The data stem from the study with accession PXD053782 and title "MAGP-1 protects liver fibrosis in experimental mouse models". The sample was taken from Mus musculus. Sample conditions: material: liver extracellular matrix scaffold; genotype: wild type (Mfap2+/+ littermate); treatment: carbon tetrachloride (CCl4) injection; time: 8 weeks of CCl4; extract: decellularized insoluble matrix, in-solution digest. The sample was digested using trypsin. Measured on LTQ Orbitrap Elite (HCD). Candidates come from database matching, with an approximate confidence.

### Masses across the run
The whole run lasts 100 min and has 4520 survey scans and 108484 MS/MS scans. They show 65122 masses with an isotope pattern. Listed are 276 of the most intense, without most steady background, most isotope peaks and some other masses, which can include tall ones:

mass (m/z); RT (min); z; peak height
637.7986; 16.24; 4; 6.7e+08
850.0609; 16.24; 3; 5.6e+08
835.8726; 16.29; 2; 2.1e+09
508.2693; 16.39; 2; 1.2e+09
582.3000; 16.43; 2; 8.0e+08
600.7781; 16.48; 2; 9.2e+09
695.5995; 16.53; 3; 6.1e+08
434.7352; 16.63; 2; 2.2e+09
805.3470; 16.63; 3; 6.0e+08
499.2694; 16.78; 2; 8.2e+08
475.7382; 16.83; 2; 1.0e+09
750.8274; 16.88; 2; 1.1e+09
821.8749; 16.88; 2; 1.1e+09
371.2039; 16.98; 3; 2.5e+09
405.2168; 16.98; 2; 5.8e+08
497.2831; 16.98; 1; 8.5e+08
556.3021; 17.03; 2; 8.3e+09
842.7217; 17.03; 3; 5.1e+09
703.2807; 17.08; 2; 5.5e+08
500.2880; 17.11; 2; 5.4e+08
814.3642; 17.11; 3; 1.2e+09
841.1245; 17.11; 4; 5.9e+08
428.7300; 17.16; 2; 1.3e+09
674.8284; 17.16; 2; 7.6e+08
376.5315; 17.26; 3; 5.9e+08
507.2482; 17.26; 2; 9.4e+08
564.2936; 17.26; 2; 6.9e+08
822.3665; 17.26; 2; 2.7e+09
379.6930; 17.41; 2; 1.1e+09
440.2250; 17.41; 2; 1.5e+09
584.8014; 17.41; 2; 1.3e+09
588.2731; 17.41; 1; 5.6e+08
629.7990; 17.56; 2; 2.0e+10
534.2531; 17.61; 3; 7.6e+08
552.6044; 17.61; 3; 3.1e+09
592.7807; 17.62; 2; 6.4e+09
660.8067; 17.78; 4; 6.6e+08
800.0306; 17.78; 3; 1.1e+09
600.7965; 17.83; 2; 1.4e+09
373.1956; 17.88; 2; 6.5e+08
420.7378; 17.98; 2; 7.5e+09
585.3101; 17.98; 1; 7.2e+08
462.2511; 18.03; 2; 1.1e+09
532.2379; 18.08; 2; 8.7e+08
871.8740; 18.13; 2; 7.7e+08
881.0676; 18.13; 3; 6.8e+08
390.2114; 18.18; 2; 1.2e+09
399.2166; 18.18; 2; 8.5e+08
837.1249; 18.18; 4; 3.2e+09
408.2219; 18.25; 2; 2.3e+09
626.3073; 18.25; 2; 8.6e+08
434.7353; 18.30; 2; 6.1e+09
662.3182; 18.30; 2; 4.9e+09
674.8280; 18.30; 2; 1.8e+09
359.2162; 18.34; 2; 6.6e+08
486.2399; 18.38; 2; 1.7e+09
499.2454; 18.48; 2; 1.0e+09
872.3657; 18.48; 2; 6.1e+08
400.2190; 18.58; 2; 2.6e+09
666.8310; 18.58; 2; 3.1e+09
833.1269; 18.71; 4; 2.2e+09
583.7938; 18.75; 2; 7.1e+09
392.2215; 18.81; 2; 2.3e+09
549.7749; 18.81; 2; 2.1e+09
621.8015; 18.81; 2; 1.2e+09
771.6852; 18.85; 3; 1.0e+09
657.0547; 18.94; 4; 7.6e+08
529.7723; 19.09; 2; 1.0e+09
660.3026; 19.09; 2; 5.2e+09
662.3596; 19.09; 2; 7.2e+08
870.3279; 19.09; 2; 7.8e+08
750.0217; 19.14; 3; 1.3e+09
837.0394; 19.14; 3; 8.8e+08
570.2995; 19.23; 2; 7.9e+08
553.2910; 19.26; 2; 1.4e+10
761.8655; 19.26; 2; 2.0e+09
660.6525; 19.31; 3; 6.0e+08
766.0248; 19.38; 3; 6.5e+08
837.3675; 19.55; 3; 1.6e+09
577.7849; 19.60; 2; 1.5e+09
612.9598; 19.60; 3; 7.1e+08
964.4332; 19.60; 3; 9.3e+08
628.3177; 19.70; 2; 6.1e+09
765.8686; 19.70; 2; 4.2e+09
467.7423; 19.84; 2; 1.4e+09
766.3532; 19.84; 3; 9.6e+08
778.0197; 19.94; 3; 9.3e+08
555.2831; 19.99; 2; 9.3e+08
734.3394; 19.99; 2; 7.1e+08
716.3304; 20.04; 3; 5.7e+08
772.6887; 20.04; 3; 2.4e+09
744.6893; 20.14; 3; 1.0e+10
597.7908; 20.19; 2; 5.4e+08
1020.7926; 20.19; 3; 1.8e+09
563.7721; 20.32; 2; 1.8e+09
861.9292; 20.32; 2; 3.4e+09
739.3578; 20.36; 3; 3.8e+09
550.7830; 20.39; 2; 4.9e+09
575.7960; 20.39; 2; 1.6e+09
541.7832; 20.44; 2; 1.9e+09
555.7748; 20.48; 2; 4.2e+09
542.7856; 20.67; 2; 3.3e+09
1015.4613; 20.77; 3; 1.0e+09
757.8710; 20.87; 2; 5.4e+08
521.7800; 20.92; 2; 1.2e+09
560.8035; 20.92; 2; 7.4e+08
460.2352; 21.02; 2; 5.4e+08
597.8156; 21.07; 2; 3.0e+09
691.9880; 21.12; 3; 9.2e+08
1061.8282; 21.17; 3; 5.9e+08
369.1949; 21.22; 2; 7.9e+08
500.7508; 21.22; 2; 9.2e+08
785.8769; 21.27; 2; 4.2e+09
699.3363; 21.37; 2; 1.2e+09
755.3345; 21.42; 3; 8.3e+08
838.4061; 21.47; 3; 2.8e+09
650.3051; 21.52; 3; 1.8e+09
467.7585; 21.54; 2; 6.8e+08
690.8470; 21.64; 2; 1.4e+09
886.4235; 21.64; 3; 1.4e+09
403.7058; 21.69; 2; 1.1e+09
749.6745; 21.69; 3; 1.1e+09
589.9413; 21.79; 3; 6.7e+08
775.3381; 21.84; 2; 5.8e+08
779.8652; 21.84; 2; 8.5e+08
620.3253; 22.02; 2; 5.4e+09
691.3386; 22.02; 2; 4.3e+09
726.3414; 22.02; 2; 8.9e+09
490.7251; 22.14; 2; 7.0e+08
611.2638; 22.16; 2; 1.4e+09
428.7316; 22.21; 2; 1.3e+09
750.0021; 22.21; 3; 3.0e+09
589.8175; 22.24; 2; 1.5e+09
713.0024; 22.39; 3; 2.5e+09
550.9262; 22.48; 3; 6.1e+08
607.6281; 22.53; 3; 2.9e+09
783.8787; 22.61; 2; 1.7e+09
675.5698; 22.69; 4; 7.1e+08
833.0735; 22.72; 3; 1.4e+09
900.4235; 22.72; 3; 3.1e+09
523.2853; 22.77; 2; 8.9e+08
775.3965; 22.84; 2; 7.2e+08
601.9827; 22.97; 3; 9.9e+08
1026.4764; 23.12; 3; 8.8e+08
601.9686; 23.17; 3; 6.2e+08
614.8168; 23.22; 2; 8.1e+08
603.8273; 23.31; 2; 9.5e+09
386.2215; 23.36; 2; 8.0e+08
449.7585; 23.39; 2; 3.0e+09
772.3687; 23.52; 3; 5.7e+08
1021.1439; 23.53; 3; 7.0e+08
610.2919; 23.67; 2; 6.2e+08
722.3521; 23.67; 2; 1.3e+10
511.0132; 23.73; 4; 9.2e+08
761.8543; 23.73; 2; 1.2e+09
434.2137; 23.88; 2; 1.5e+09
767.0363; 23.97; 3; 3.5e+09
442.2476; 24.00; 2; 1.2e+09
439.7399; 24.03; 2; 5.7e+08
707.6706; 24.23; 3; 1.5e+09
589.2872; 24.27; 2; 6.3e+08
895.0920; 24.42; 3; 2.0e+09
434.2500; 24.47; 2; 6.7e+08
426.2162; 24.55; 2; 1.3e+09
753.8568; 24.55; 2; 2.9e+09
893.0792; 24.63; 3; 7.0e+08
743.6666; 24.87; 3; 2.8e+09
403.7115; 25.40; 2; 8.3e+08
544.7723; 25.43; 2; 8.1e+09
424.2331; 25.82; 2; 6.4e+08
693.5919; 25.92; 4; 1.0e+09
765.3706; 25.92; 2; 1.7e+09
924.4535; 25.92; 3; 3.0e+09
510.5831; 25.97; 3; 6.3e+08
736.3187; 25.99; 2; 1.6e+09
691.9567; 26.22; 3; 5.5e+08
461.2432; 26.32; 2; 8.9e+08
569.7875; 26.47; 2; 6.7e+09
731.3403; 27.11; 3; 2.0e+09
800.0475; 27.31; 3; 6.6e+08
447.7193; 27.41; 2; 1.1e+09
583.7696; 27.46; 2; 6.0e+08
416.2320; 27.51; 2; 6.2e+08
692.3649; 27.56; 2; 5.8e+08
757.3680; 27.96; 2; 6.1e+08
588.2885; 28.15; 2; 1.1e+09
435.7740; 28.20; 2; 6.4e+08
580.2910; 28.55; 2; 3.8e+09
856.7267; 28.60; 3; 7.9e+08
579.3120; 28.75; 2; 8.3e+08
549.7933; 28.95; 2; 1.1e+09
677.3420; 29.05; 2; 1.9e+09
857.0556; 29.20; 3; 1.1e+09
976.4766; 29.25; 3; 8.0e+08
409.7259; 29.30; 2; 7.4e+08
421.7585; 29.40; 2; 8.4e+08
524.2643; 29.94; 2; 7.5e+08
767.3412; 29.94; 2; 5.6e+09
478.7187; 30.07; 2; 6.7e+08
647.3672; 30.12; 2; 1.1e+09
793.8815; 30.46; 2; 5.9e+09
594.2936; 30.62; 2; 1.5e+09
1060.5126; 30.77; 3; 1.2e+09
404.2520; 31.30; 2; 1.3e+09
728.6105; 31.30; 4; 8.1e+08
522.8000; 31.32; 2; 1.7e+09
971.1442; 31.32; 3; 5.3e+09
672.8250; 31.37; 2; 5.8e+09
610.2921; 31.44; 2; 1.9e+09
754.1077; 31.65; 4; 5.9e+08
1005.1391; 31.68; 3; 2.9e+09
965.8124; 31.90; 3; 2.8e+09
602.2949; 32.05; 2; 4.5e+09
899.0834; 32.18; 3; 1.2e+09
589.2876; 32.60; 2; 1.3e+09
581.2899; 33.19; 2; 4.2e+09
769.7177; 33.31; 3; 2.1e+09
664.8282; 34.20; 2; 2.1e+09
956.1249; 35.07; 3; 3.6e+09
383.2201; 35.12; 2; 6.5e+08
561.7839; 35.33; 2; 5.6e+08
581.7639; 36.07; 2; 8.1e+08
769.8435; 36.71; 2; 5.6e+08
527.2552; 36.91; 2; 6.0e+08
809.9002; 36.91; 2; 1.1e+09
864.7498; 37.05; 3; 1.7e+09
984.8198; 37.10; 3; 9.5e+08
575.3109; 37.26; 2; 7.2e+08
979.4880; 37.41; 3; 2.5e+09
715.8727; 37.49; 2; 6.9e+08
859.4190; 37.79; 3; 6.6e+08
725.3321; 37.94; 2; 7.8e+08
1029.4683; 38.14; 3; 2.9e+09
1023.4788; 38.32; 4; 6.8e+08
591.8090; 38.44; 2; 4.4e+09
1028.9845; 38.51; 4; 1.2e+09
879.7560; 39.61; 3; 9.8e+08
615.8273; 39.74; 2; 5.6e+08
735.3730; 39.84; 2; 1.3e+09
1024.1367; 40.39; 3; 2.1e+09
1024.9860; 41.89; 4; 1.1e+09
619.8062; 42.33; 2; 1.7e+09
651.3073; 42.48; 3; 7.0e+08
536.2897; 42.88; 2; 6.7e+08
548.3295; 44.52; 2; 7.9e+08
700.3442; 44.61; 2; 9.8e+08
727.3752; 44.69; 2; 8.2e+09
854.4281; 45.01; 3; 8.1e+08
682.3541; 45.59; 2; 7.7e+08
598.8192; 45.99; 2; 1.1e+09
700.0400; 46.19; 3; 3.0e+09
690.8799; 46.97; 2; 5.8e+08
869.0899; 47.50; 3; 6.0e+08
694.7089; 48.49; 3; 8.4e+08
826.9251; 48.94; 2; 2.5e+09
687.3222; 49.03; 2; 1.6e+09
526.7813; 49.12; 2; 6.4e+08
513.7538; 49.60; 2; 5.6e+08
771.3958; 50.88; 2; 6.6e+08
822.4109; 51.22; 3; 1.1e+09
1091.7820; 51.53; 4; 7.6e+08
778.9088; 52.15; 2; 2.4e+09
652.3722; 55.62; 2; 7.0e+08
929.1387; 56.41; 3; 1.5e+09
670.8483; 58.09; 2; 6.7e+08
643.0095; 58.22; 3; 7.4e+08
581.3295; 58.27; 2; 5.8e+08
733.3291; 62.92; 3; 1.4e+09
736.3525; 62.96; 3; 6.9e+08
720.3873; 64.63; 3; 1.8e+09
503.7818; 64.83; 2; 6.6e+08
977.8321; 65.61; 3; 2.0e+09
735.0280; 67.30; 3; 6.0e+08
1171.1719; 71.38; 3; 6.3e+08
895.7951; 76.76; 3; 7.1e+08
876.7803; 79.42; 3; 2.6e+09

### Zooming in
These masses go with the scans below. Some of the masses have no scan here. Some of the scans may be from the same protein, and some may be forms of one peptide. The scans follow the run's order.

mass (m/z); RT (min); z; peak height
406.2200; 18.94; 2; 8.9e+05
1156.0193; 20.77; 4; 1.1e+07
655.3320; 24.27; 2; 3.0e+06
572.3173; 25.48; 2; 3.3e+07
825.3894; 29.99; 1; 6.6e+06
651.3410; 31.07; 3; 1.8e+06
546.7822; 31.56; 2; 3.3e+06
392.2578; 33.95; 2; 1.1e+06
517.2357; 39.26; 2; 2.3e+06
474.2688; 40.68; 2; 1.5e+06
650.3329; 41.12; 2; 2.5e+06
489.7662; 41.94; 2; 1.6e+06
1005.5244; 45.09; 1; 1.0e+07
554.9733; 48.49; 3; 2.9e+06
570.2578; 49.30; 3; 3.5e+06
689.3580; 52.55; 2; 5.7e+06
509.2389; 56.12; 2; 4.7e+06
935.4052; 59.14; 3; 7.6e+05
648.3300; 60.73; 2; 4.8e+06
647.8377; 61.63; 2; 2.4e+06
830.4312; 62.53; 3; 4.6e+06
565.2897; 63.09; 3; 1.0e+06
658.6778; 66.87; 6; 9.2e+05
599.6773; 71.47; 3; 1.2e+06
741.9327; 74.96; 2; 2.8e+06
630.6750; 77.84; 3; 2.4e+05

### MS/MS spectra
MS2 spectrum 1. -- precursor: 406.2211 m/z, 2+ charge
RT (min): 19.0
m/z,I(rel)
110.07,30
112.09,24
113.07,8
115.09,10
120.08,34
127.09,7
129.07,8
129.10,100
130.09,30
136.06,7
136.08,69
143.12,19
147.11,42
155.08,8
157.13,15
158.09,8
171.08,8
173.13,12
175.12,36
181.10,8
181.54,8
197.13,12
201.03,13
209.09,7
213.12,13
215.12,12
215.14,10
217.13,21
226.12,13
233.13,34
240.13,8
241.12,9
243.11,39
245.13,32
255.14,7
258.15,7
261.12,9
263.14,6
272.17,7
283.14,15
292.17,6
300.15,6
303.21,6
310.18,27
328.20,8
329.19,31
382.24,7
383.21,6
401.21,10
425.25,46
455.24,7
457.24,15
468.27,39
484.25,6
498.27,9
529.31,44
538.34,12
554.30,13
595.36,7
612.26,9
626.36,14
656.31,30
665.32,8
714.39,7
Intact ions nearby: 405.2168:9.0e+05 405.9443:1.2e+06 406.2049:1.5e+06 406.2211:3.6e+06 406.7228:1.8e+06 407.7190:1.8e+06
Possible peptides: {"GLSPFYK": "probable"}
Source protein: CCDC93 N-terminal domain-containing protein (Ccdc93, Q9D266)
Annotation: 120.08 (immonium F), 129.10 (y1-H2O), 130.09 (y1-NH3), 136.08 (immonium Y), 143.12 (a2), 147.11 (y1), 240.13 (b3-H2O), 258.15 (b3), 292.17 (y2-H2O), 310.18 (y2), 457.24 (y3), 484.25 (b5-H2O), 554.30 (y4), 665.32 (b6)

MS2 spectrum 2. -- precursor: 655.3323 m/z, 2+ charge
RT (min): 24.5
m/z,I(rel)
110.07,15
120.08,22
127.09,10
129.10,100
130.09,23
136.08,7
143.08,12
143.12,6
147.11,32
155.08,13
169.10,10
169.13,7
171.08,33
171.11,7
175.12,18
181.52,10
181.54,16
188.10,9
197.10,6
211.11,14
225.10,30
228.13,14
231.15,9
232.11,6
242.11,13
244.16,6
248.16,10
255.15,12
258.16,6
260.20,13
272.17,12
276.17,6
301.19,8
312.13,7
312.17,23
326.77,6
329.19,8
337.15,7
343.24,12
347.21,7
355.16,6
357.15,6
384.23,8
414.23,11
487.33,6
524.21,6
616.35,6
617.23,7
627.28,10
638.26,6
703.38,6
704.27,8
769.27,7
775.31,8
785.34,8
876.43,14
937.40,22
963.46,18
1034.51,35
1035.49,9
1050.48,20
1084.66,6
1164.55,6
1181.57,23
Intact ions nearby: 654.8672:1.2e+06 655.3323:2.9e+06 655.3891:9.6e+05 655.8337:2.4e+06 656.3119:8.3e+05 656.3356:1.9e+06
Possible peptides: {"KFASGGC[Carbamidomethyl]DNLIK": "confident"}
Source protein: Protein SEC13 homolog (Sec13, Q9D1M0)
Annotation: 120.08 (immonium F), 129.10 (y1-H2O), 130.09 (y1-NH3), 147.11 (y1), 258.16 (b2-H2O), 260.20 (y2), 276.17 (b2), 329.19 (b3-H2O), 347.21 (b3), 487.33 (y4), 876.43 (y8), 937.40 (b9), 963.46 (y9), 1034.51 (y10), 1050.48 (b10), 1164.55 (y11-NH3), 1181.57 (y11)

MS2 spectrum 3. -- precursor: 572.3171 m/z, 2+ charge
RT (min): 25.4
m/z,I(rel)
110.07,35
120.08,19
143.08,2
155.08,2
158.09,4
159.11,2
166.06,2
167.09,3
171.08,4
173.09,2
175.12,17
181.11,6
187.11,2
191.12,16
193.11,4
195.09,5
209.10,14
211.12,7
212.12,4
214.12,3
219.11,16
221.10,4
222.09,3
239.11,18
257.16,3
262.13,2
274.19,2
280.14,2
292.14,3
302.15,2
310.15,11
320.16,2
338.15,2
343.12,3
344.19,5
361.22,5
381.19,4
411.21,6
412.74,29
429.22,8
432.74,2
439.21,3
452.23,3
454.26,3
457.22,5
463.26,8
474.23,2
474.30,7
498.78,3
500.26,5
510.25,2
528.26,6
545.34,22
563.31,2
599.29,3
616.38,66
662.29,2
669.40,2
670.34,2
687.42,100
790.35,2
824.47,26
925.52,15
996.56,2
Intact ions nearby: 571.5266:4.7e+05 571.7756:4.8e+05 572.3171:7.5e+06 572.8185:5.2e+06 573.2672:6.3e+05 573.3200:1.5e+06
Possible peptides: {"FATHAAALSVR": "confident"}
Source protein: Splicing factor, proline- and glutamine-rich (Sfpq, Q8VIJ6)
Annotation: 110.07 (immonium H), 120.08 (immonium F), 143.08 (int(AA)), 155.08 (int(AT-H2O)), 158.09 (y1-NH3), 159.11 (int(SV-CO)), 173.09 (int(AT)), 175.12 (y1), 181.11 (int(HA-CO)), 187.11 (int(SV)), 191.12 (a2), 209.10 (int(HA)), 211.12 (int(TH-CO)), 214.12 (int(AAA)), 219.11 (b2), 221.10 (int(TH-H2O)), 239.11 (int(TH)), 257.16 (y2-NH3), 274.19 (y2), 280.14 (int(HAA)), 292.14 (int(ATH-H2O)), 302.15 (b3-H2O), 310.15 (int(ATH)), 320.16 (b3), 344.19 (y3-NH3), 361.22 (y3), 381.19 (int(ATHA)), 412.74 (y8²⁺), 429.22 (a4), 439.21 (b4-H2O), 454.26 (y9-H2O²⁺), 457.22 (b4), 463.26 (y9²⁺), 474.30 (y4), 498.78 (y10²⁺), 500.26 (a5), 510.25 (b5-H2O), 528.26 (b5), 545.34 (y5), 563.31 (precursor-H2O²⁺), 599.29 (b6), 616.38 (y6), 669.40 (y7-H2O), 687.42 (y7), 824.47 (y8), 925.52 (y9), 996.56 (y10)

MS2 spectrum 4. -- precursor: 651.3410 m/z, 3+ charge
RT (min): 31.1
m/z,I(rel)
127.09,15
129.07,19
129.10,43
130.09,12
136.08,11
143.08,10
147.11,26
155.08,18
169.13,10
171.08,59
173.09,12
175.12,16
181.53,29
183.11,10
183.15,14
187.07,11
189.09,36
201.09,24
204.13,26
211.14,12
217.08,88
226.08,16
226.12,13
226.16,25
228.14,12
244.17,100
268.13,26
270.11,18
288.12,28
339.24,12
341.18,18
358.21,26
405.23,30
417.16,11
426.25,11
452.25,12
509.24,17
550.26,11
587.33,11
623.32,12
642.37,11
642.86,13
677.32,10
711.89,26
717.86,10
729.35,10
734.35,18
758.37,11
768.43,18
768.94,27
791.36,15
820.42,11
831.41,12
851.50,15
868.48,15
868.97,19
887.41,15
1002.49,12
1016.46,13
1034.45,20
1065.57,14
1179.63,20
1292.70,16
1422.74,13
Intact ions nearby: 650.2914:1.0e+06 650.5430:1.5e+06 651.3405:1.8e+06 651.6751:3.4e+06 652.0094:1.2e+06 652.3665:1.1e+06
Possible peptides: {"TDAELNETARPLSPVNPK": "probable"}
Source protein: Trans-Golgi network integral membrane protein 1 (Tgoln1, Q62313)
Annotation: 129.10 (y1-H2O), 130.09 (y1-NH3), 147.11 (y1), 189.09 (a2), 217.08 (b2), 226.16 (y2-H2O), 244.17 (y2), 270.11 (b3-H2O), 288.12 (b3), 341.18 (y3-NH3), 358.21 (y3), 417.16 (b4), 426.25 (y8²⁺), 711.89 (y13²⁺), 768.43 (y14²⁺), 851.50 (y8), 868.48 (y16²⁺)

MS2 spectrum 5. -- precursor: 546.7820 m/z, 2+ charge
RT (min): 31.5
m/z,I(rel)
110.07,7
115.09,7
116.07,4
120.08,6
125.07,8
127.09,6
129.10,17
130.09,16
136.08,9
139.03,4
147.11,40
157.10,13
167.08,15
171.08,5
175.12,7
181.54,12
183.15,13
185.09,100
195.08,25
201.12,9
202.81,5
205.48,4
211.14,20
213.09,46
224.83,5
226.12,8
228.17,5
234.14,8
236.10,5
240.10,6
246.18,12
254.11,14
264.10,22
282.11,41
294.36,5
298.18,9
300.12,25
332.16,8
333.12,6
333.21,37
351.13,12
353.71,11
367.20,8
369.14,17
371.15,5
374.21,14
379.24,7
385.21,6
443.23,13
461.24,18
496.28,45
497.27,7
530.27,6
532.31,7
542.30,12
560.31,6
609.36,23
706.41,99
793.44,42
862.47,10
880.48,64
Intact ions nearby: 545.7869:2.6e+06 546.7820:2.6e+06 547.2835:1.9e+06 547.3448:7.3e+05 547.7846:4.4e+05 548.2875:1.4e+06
Possible peptides: {"DPSSPLYSVK": "confident"}
Source protein: ATP-dependent RNA helicase DDX19A (Ddx19a, Q61655) (or a close relative)
Annotation: 129.10 (y1-H2O), 130.09 (y1-NH3), 136.08 (immonium Y), 147.11 (y1), 183.15 (int(PL-CO)), 185.09 (a2), 195.08 (b2-H2O), 211.14 (int(PL)), 213.09 (b2), 228.17 (y2-H2O), 246.18 (y2), 282.11 (b3-H2O), 298.18 (int(SPL)), 300.12 (b3), 333.21 (y3), 353.71 (y6²⁺), 369.14 (b4-H2O), 374.21 (int(PLY)), 385.21 (int(SSPL)), 461.24 (int(SPLY)), 496.28 (y4), 609.36 (y5), 706.41 (y6), 793.44 (y7), 862.47 (y8-H2O), 880.48 (y8)

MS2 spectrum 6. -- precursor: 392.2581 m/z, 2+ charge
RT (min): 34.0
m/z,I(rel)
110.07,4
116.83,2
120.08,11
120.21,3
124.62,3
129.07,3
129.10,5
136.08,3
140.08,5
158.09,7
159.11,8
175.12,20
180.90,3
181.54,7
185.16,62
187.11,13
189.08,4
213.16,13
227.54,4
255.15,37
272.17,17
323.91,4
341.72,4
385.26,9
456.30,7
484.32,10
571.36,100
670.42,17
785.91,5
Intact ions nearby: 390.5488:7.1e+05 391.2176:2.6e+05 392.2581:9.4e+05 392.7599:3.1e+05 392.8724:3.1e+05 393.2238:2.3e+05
Possible peptides: {"IVSVLPR": "confident"}
Source protein: CCDC93 N-terminal domain-containing protein (Ccdc93, Q9D266)
Annotation: 158.09 (y1-NH3), 159.11 (int(VS-CO)), 175.12 (y1), 185.16 (a2), 187.11 (int(VS)), 213.16 (b2), 255.15 (y2-NH3), 272.17 (y2), 385.26 (y3), 484.32 (y4), 571.36 (y5), 670.42 (y6)

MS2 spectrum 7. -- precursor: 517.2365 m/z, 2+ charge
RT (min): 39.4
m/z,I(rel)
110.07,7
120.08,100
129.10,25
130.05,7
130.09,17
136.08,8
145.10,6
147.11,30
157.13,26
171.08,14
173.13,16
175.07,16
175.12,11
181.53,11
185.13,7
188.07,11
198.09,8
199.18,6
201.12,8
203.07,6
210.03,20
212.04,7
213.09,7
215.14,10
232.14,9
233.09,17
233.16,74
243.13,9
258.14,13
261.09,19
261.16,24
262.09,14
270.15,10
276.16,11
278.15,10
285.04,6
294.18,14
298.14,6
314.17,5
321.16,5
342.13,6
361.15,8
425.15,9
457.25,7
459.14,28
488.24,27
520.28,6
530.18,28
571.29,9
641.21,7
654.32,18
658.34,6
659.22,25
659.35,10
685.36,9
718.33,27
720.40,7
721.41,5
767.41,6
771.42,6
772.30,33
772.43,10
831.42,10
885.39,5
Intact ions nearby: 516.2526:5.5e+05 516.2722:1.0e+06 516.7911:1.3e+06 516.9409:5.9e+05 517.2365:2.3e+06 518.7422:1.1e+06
Possible peptides: {"DSIM[Oxidation]NYFK": "confident"}
Source protein: Peroxisomal carnitine O-octanoyltransferase (Crot, Q9DC50)
Annotation: 120.08 (immonium F), 129.10 (y1-H2O), 130.09 (y1-NH3), 136.08 (immonium Y), 147.11 (y1), 175.07 (a2), 203.07 (b2), 294.18 (y2), 298.14 (b3-H2O), 425.15 (int(M[Oxidation]NY)), 457.25 (y3), 571.29 (y4), 654.32 (y5-CH4SO), 718.33 (y5), 767.41 (y6-CH4SO), 831.42 (y6)

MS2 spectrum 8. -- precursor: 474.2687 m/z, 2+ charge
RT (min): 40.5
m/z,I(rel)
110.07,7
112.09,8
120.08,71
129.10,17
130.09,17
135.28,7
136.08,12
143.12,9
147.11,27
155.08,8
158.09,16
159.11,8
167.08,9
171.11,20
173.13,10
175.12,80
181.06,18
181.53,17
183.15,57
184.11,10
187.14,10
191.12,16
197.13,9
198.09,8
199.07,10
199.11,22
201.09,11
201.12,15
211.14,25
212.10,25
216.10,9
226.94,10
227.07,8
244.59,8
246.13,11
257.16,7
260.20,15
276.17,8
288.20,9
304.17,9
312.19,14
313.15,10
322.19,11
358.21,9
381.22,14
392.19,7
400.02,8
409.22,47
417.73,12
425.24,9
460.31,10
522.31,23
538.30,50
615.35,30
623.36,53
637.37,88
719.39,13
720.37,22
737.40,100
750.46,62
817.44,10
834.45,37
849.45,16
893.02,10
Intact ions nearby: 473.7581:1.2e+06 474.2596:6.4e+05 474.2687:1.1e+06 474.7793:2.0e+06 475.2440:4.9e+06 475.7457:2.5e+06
Possible peptides: {"LPNTLSFR": "confident"}
Source protein: Serine/threonine-protein kinase Nek6 (Nek6, Q9ES70)
Annotation: 112.09 (immonium R-NH3), 120.08 (immonium F), 158.09 (y1-NH3), 173.13 (int(LS-CO)), 175.12 (y1), 183.15 (a2), 184.11 (int(PN-CO)), 198.09 (int(NT-H2O)), 201.12 (int(LS)), 211.14 (b2), 212.10 (int(PN)), 216.10 (int(NT)), 313.15 (int(PNT)), 322.19 (y2), 392.19 (y3-NH3), 409.22 (y3), 417.73 (y7²⁺), 522.31 (y4), 623.36 (y5), 719.39 (y6-H2O), 720.37 (y6-NH3), 737.40 (y6), 834.45 (y7)
Probable second peptide in the scan: TPLVYSLR, charge 2, m/z 474.78; its peaks: 199.11 (b2), 312.19 (b3), 538.30 (y4), 637.37 (y5), 750.46 (y6)

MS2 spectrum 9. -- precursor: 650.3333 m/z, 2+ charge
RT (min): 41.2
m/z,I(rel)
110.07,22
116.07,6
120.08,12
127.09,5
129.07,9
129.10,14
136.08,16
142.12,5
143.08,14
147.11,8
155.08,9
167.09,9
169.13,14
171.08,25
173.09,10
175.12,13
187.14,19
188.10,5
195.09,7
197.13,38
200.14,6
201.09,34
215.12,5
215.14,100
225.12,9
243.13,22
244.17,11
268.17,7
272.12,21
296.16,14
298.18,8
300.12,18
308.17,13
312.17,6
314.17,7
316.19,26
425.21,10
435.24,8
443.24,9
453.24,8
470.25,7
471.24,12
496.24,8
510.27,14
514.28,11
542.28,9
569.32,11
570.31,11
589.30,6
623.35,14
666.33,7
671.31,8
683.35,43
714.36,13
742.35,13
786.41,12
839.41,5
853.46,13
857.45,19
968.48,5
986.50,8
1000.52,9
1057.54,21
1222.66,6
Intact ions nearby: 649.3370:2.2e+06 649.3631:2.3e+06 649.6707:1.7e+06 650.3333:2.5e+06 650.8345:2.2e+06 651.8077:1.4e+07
Possible peptides: {"EIAEAYLGHPVT": "confident"}
Source protein: Heat shock 70 kDa protein 1A (Hspa1a, Q61696) (or a close relative)
Annotation: 110.07 (immonium H), 136.08 (immonium Y), 215.14 (a2), 225.12 (b2-H2O), 243.13 (b2), 272.12 (int(AEA)), 296.16 (b3-H2O), 298.18 (y3-H2O), 308.17 (int(LGH)), 314.17 (b3), 316.19 (y3), 425.21 (b4-H2O), 435.24 (y4-H2O), 453.24 (y4), 496.24 (b5-H2O), 510.27 (y5), 623.35 (y6), 786.41 (y7), 857.45 (y8), 968.48 (y9-H2O), 986.50 (y9), 1057.54 (y10)

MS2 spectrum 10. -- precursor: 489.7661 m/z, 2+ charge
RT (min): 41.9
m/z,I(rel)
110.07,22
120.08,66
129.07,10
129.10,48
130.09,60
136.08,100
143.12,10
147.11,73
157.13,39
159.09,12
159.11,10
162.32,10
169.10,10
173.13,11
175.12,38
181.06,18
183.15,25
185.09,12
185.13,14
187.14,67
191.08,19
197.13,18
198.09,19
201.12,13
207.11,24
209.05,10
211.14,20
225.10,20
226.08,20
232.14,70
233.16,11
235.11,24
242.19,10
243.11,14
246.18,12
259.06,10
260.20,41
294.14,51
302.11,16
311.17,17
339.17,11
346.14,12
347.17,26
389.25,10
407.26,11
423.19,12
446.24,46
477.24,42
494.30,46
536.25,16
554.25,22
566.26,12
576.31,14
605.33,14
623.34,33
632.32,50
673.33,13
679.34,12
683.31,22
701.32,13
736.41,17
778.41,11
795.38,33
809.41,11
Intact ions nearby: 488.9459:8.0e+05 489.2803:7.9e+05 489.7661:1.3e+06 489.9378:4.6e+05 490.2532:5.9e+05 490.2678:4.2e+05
Possible peptides: {"QNLESFIK": "confident"}
Source protein: Terminal uridylyltransferase 7 (Tut7, Q5BLK4)
Annotation: 120.08 (immonium F), 129.10 (y1-H2O), 130.09 (y1-NH3), 147.11 (y1), 225.10 (b2-H2O), 226.08 (b2-NH3), 242.19 (y2-H2O), 243.11 (b2), 260.20 (y2), 339.17 (b3-NH3), 407.26 (y3), 494.30 (y4), 554.25 (b5-H2O), 605.33 (y5-H2O), 623.34 (y5), 701.32 (b6-H2O)

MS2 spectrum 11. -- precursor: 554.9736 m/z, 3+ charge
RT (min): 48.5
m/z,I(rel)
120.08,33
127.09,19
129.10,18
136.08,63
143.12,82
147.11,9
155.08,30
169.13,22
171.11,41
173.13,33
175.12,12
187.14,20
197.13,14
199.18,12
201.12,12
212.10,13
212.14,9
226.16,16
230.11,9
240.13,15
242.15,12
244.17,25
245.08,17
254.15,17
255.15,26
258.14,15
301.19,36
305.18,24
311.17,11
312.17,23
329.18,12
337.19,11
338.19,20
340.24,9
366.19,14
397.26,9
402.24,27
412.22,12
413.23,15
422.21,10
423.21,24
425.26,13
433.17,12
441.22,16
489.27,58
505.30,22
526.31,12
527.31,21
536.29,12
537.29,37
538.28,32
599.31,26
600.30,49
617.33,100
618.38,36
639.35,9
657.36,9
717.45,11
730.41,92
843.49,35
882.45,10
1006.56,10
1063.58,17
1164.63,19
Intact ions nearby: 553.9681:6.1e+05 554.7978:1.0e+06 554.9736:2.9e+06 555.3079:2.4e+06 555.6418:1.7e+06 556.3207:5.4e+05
Possible peptides: {"AVSIQTGYLIQSTGPK": "confident"}
Source protein: START domain-containing protein 10 (Stard10, Q9JMD3)
Annotation: 127.09 (int(GP-CO)), 129.10 (y1-H2O), 136.08 (immonium Y), 143.12 (a2), 147.11 (y1), 155.08 (int(GP)), 171.11 (b2), 173.13 (int(SI-CO)), 201.12 (int(SI)), 212.10 (int(QT-H2O)), 226.16 (y2-H2O), 230.11 (int(QT)), 240.13 (b3-H2O), 242.15 (int(IQ)), 244.17 (y2), 258.14 (b3), 301.19 (y3), 311.17 (int(SIQ-H2O)), 329.18 (int(SIQ)), 402.24 (y4), 489.27 (y5), 599.31 (y6-H2O), 600.30 (y6-NH3), 617.33 (y6), 639.35 (b7-H2O), 657.36 (b7), 730.41 (y7), 843.49 (y8), 1006.56 (y9), 1063.58 (y10), 1164.63 (y11)

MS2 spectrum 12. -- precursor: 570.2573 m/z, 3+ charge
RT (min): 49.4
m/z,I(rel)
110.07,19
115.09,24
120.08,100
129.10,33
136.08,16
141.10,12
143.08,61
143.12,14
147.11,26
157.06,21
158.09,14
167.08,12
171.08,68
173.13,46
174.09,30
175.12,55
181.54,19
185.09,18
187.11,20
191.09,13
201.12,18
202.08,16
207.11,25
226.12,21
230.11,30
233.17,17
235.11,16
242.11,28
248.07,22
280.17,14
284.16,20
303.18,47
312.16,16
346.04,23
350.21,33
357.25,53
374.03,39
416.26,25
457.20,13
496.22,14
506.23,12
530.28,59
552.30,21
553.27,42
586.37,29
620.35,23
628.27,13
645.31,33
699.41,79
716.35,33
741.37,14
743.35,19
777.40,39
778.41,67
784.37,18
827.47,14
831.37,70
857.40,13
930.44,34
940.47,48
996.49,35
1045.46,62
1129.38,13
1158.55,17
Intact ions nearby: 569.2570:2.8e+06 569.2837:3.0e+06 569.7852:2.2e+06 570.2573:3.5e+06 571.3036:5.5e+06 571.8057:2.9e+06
Possible peptides: {"NSDSFIDVDADFHAR": "confident"}
Source protein: Terminal uridylyltransferase 7 (Tut7, Q5BLK4)
Annotation: 110.07 (immonium H), 120.08 (immonium F), 158.09 (y1-NH3), 174.09 (a2), 175.12 (y1), 202.08 (b2), 530.28 (y4), 645.31 (y5), 716.35 (y6), 831.37 (y7), 930.44 (y8), 1045.46 (y9), 1158.55 (y10)

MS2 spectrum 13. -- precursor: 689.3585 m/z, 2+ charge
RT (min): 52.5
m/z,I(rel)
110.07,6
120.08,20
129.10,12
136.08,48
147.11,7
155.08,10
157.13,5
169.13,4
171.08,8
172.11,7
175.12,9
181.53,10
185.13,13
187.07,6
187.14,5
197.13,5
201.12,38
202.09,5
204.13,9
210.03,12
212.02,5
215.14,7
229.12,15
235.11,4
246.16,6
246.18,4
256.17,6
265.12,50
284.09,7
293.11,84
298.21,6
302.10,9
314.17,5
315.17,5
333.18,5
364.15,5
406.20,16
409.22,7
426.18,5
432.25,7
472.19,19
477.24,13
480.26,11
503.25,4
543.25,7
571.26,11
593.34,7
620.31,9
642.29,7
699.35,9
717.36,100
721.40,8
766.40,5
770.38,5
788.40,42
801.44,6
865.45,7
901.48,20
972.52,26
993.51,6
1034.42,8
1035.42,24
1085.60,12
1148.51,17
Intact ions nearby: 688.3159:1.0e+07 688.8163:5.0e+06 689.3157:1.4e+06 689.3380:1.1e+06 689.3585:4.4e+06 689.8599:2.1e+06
Possible peptides: {"YEIALAPGMGEVK": "confident"}
Source protein: Sterol 26-hydroxylase, mitochondrial (Cyp27a1, Q9DBG1)
Annotation: 129.10 (y1-H2O), 136.08 (immonium Y), 147.11 (y1), 155.08 (int(PG)), 157.13 (int(IA-CO)), 185.13 (int(IA)), 187.07 (int(GE)), 201.12 (int(EV-CO)), 229.12 (int(EV)), 246.18 (y2), 256.17 (int(ALA)), 265.12 (a2), 293.11 (b2), 298.21 (int(IAL)), 314.17 (int(EIA)), 406.20 (b3), 432.25 (y4), 472.19 (int(PGMGE)), 477.24 (b4), 571.26 (int(PGMGEV)), 620.31 (y6), 699.35 (y7-H2O), 717.36 (y7), 770.38 (y8-H2O), 788.40 (y8), 901.48 (y9), 972.52 (y10), 1085.60 (y11)

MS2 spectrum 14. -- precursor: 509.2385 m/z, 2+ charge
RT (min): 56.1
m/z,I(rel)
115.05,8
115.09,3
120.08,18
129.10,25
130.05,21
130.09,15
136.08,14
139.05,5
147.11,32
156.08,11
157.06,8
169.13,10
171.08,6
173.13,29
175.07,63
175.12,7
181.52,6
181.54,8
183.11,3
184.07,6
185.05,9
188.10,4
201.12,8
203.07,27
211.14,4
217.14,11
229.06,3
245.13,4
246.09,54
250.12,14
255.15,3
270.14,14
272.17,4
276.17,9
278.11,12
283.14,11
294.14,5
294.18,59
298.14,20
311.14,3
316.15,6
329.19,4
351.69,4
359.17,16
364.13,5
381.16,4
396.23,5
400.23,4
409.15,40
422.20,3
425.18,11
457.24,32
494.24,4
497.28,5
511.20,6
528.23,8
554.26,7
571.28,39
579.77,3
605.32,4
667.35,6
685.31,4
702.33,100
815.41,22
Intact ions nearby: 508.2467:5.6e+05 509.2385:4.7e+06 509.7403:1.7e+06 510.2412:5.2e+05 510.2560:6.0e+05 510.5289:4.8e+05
Compared with scan 7, the neutral mass is about 16.00 Da lighter. Shared peaks include scan 7's b2, y1, y2, y3 and y4. Shifted by that mass: scan 7's y5 to 702.33, y6 to 815.41.
Possible peptides: {"DSIMNYFK": "confident"}
Source protein: Peroxisomal carnitine O-octanoyltransferase (Crot, Q9DC50)
Annotation: 120.08 (immonium F), 129.10 (y1-H2O), 130.09 (y1-NH3), 136.08 (immonium Y), 147.11 (y1), 173.13 (int(SI-CO)), 175.07 (a2), 183.11 (int(SI-H2O)), 185.05 (b2-H2O), 201.12 (int(SI)), 203.07 (b2), 217.14 (int(IM-CO)), 245.13 (int(IM)), 246.09 (int(MN)), 250.12 (int(NY-CO)), 276.17 (y2-H2O), 278.11 (int(NY)), 283.14 (int(YF-CO)), 294.18 (y2), 298.14 (b3-H2O), 311.14 (int(YF)), 316.15 (b3), 359.17 (int(IMN)), 409.15 (int(MNY)), 425.18 (int(NYF)), 457.24 (y3), 554.26 (y4-NH3), 571.28 (y4), 702.33 (y5), 815.41 (y6)

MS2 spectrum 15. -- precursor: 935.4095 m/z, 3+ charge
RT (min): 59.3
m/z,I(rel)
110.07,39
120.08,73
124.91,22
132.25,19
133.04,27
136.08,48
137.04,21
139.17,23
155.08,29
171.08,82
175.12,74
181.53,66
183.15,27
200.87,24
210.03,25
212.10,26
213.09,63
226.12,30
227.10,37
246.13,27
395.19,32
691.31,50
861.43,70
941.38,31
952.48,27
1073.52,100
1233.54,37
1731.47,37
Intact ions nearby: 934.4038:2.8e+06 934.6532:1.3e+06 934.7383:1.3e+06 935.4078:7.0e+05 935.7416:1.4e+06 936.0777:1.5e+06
Possible peptides: none found

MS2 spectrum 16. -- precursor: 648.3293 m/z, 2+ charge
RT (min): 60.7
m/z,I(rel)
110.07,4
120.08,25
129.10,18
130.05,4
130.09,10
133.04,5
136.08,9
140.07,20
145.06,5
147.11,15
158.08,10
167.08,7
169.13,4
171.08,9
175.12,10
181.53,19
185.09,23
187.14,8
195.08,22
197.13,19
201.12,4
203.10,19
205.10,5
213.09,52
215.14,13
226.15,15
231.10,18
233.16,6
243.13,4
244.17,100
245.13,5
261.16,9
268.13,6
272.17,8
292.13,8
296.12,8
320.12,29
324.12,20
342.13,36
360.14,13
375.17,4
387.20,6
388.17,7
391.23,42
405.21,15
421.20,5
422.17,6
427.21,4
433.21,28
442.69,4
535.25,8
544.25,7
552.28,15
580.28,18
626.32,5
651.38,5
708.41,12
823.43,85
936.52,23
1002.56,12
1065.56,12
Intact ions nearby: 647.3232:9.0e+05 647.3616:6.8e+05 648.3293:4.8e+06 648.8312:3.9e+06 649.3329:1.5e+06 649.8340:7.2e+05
Possible peptides: {"ETEIN[Deamidated]GFLFPK": "confident"}
Source protein: Sterol 26-hydroxylase, mitochondrial (Cyp27a1, Q9DBG1)
Annotation: 120.08 (immonium F), 129.10 (y1-H2O), 130.09 (y1-NH3), 147.11 (y1), 203.10 (a2), 205.10 (int(GF)), 213.09 (b2-H2O), 215.14 (int(EI-CO)), 226.15 (y2-H2O), 231.10 (b2), 233.16 (int(FL-CO)), 243.13 (int(EI)), 244.17 (y2), 245.13 (int(FP)), 261.16 (int(FL)), 320.12 (int(N[Deamidated]GF)), 342.13 (b3-H2O), 360.14 (b3), 391.23 (y3), 433.21 (int(IN[Deamidated]GF)), 651.38 (y5), 708.41 (y6), 823.43 (y7), 936.52 (y8), 1065.56 (y9)

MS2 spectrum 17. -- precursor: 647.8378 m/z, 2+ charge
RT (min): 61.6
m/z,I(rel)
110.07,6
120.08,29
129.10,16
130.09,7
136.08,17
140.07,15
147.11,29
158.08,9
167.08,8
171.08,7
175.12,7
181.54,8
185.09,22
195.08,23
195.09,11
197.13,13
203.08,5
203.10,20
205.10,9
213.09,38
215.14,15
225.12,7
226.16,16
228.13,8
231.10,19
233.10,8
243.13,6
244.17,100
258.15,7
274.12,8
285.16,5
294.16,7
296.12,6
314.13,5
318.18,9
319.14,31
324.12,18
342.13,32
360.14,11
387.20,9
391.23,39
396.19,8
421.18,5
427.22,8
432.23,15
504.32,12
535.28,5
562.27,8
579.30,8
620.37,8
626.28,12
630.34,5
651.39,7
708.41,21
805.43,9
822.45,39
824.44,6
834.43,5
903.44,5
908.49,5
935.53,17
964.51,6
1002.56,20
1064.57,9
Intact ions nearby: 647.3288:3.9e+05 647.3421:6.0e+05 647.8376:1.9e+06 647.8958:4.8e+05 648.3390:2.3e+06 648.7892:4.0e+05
Against scan 16, the neutral mass is about 0.98 Da lighter. The peaks in common include that scan's b2, b3, y1, y2, y3, y5 and y6. Shifted by that mass: that scan's y7 to 822.45, y8 to 935.53, y9 to 1064.57.
Possible peptides: {"ETEINGFLFPK": "confident"}
Source protein: Sterol 26-hydroxylase, mitochondrial (Cyp27a1, Q9DBG1)
Annotation: 120.08 (immonium F), 129.10 (y1-H2O), 130.09 (y1-NH3), 147.11 (y1), 203.10 (a2), 213.09 (b2-H2O), 215.14 (int(EI-CO)), 225.12 (int(EI-H2O)), 226.16 (y2-H2O), 228.13 (int(IN)), 231.10 (b2), 243.13 (int(EI)), 244.17 (y2), 285.16 (int(ING)), 318.18 (int(GFL)), 319.14 (int(NGF)), 342.13 (b3-H2O), 360.14 (b3), 391.23 (y3), 432.23 (int(INGF)), 504.32 (y4), 626.28 (b6-H2O), 651.39 (y5), 708.41 (y6), 805.43 (y7-NH3), 822.45 (y7), 935.53 (y8), 1064.57 (y9)

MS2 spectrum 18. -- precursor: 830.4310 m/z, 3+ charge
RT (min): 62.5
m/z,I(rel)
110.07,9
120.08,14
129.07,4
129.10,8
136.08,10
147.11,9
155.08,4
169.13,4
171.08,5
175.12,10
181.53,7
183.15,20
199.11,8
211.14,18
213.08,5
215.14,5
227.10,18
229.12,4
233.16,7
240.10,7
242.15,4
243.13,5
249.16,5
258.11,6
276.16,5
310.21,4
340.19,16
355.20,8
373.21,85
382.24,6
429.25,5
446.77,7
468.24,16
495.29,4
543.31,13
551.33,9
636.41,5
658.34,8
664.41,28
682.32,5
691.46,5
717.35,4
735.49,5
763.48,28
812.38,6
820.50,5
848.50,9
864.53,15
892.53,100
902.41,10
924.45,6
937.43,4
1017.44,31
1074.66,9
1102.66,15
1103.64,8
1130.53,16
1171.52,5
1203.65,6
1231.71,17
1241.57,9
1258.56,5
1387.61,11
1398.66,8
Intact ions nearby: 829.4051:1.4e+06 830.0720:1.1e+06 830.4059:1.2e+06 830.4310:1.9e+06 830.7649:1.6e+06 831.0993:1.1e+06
Possible peptides: {"TPRPVIVEPLEQLDDEDGLPEK": "confident"}
Source protein: Splicing factor, proline- and glutamine-rich (Sfpq, Q8VIJ6)
Annotation: 129.10 (y1-H2O), 147.11 (y1), 183.15 (int(PL-CO)), 199.11 (b2), 211.14 (int(PL)), 215.14 (int(LE-CO)), 227.10 (int(EP)), 229.12 (int(VE)), 240.10 (int(EQ-H2O)), 242.15 (int(QL)), 243.13 (int(LE)), 258.11 (int(EQ)), 276.16 (y2), 310.21 (int(PVI)), 340.19 (int(EPL)), 373.21 (y3), 382.24 (b7²⁺), 446.77 (b8²⁺), 468.24 (int(PLEQ)), 495.29 (b9²⁺), 543.31 (y5), 551.33 (b5), 658.34 (y6), 664.41 (b6), 735.49 (a7), 763.48 (b7), 864.53 (a8), 892.53 (b8), 902.41 (y8), 1017.44 (y9), 1074.66 (a10), 1102.66 (b10), 1130.53 (y10), 1231.71 (b11), 1241.57 (y11-NH3), 1258.56 (y11), 1387.61 (y12)

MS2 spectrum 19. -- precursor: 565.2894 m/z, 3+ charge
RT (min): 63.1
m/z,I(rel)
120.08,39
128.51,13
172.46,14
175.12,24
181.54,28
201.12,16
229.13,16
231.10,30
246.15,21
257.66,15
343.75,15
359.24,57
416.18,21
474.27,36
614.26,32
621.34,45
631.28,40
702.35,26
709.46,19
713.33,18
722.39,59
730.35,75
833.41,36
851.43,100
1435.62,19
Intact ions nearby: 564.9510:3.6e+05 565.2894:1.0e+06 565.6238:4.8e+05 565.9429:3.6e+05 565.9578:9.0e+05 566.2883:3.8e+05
Possible peptides: {"KWDSNVIETFDIAR": "confident"}
Source protein: START domain-containing protein 10 (Stard10, Q9JMD3)
Annotation: 120.08 (immonium F), 175.12 (y1), 229.13 (y2-NH3), 231.10 (int(ET)), 246.15 (y2), 359.24 (y3), 416.18 (int(DSNV)), 474.27 (y4), 614.26 (b5-NH3), 621.34 (y5), 631.28 (b5), 713.33 (b6-NH3), 722.39 (y6), 730.35 (b6), 833.41 (y7-H2O), 851.43 (y7)

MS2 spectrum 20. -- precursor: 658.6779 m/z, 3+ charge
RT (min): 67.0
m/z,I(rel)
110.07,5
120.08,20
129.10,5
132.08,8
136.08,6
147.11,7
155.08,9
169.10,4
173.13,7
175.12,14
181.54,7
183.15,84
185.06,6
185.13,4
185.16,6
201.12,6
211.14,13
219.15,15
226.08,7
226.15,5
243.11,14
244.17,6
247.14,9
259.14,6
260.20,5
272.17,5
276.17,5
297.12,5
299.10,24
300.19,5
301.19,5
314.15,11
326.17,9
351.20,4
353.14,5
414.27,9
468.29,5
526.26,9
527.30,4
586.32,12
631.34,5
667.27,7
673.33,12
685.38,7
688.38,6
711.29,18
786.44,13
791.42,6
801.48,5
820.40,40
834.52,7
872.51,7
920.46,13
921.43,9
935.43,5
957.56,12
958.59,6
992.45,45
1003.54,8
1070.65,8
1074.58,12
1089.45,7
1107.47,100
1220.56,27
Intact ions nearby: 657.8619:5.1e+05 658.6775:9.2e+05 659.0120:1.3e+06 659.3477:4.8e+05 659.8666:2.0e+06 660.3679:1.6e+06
Possible peptides: no confident match

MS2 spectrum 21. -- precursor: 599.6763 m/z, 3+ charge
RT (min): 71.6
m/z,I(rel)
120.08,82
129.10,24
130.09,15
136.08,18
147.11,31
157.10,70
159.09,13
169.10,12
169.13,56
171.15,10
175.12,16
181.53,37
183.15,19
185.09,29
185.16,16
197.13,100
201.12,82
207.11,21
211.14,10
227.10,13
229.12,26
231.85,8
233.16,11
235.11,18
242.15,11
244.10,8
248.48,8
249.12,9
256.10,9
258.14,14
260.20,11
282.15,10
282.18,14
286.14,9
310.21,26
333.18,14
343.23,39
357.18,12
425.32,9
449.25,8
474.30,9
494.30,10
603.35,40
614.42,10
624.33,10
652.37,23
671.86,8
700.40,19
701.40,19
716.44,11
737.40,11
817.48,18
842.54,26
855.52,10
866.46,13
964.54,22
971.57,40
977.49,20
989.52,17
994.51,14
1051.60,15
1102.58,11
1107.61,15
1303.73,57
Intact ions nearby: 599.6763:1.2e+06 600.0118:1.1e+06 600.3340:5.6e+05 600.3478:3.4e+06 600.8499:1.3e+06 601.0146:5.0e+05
Possible peptides: {"SPPVIPVLQEIYKGEK": "confident"}
Source protein: Terminal uridylyltransferase 7 (Tut7, Q5BLK4)
Annotation: 129.10 (y1-H2O), 130.09 (y1-NH3), 136.08 (immonium Y), 147.11 (y1), 157.10 (a2), 185.09 (b2), 258.14 (y2-H2O), 282.15 (b3), 310.21 (int(PVI)), 333.18 (y3), 494.30 (b5), 624.33 (y5), 652.37 (y11²⁺), 700.40 (y12-NH3²⁺), 866.46 (y7), 977.49 (y8-NH3), 994.51 (y8), 1107.61 (y9), 1303.73 (y11)

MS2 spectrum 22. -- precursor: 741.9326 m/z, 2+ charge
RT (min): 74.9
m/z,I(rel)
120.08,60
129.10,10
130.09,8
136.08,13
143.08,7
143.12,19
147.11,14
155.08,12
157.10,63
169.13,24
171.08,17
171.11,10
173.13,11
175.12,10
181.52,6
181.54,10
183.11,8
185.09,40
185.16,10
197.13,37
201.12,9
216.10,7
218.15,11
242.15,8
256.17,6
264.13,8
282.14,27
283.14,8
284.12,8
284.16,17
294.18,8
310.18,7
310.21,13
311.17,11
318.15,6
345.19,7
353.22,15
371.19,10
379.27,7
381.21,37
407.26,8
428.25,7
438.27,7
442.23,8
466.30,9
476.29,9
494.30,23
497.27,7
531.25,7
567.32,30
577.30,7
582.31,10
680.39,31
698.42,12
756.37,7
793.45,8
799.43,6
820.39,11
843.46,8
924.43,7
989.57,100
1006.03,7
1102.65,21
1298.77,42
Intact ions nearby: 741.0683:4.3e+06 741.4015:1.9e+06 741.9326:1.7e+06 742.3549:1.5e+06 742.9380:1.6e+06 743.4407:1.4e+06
Against scan 21, this peptide measures about 314.16 Da lighter. The peaks in common include that scan's b2, b3, b5 and y1. Shifted by that mass: scan 21's y5 to 310.18 (y2 here), y9 to 793.45 (y6 here), y11 to 989.57 (y8 here).
Possible peptides: {"SPPVIPVLQEIYK": "confident"}
Source protein: Terminal uridylyltransferase 7 (Tut7, Q5BLK4)
Annotation: 129.10 (y1-H2O), 130.09 (y1-NH3), 136.08 (immonium Y), 147.11 (y1), 157.10 (a2), 169.13 (int(PV-CO)), 185.09 (b2), 197.13 (int(PV)), 242.15 (int(LQ)), 264.13 (b3-H2O), 282.14 (b3), 294.18 (int(PPV)), 310.18 (y2), 310.21 (int(PVI)), 353.22 (a4), 371.19 (int(LQE)), 381.21 (b4), 407.26 (int(PPVI)), 438.27 (int(PVLQ)), 466.30 (a5), 476.29 (b5-H2O), 494.30 (b5), 567.32 (int(PVLQE)), 698.42 (y12²⁺), 793.45 (y6), 989.57 (y8), 1102.65 (y9), 1298.77 (y11)

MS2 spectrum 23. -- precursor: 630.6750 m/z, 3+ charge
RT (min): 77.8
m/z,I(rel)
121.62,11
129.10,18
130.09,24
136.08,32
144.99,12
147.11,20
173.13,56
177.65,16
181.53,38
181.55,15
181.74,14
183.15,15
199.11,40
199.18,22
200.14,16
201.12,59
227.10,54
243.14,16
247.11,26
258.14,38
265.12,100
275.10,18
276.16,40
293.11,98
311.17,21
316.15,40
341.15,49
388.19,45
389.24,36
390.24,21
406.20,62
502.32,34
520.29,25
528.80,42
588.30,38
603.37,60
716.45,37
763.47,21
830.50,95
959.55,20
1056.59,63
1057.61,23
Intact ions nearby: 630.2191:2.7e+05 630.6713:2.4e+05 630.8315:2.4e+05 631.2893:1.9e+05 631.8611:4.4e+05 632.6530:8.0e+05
Possible peptides: {"EYLISLDPENLTLLEK": "confident"}
Source protein: Peroxisomal carnitine O-octanoyltransferase (Crot, Q9DC50)
Annotation: 129.10 (y1-H2O), 130.09 (y1-NH3), 136.08 (immonium Y), 147.11 (y1), 173.13 (int(IS-CO)), 199.11 (int(PE-CO)), 201.12 (int(IS)), 227.10 (int(PE)), 258.14 (y2-H2O), 265.12 (a2), 275.10 (b2-H2O), 276.16 (y2), 293.11 (b2), 316.15 (int(SLD)), 341.15 (int(PEN)), 388.19 (b3-H2O), 389.24 (y3), 390.24 (int(YLI)), 406.20 (b3), 502.32 (y4), 520.29 (y9-NH3²⁺), 528.80 (y9²⁺), 588.30 (b5-H2O), 603.37 (y5), 716.45 (y6), 830.50 (y7), 959.55 (y8), 1056.59 (y9)

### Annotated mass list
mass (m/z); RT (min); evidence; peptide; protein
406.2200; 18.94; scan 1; GLSPFYK; Ccdc93
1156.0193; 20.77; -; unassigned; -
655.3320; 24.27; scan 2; KFASGGC[Carbamidomethyl]DNLIK; Sec13
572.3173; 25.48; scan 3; FATHAAALSVR; Sfpq
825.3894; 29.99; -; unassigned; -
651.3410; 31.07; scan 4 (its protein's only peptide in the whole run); TDAELNETARPLSPVNPK; Tgoln1 (rests on one peptide)
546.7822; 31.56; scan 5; DPSSPLYSVK; Ddx19a (or a close relative)
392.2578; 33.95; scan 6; IVSVLPR; Ccdc93
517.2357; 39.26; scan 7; DSIM[Oxidation]NYFK; Crot
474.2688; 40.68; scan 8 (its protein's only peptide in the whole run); LPNTLSFR; Nek6 (rests on one peptide)
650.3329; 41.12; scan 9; EIAEAYLGHPVT; Hspa1a (or a close relative)
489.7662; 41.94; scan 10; QNLESFIK; Tut7
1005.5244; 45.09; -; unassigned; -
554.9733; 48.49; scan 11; AVSIQTGYLIQSTGPK; Stard10
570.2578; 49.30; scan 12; NSDSFIDVDADFHAR; Tut7
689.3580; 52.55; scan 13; YEIALAPGMGEVK; Cyp27a1
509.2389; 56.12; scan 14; DSIMNYFK; Crot
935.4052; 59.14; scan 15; unassigned; -
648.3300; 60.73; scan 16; ETEIN[Deamidated]GFLFPK; Cyp27a1
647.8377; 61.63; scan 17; ETEINGFLFPK; Cyp27a1
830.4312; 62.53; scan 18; TPRPVIVEPLEQLDDEDGLPEK; Sfpq
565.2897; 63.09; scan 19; KWDSNVIETFDIAR; Stard10
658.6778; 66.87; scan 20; unassigned; -
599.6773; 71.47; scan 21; SPPVIPVLQEIYKGEK; Tut7
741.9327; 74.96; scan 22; SPPVIPVLQEIYK; Tut7
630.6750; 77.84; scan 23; EYLISLDPENLTLLEK; Crot

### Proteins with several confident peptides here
- Scans 1 and 6: 2 peptides of CCDC93 N-terminal domain-containing protein (Ccdc93, Q9D266). These scans cover residues 46-52 and 90-96 of its 138 residues.
- Scans 3 and 18: 2 peptides of Splicing factor, proline- and glutamine-rich (Sfpq, Q8VIJ6). These scans cover residues 358-368 and 433-454 of its 699 residues.
- Scans 7, 14 and 23: 2 peptides of Peroxisomal carnitine O-octanoyltransferase (Crot, Q9DC50). These scans cover residues 174-181 and 253-268 of its 612 residues.
- Scans 10, 12, 21 and 22: 4 peptides of Terminal uridylyltransferase 7 (Tut7, Q5BLK4). These scans cover residues 378-392, 1023-1030 and 1181-1196 of its 1491 residues.
- Scans 11 and 19: 2 peptides of START domain-containing protein 10 (Stard10, Q9JMD3). These scans cover residues 94-107 and 164-179 of its 291 residues.
- Scans 13, 16 and 17: 2 peptides of Sterol 26-hydroxylase, mitochondrial (Cyp27a1, Q9DBG1). These scans cover residues 413-423 and 500-512 of its 533 residues.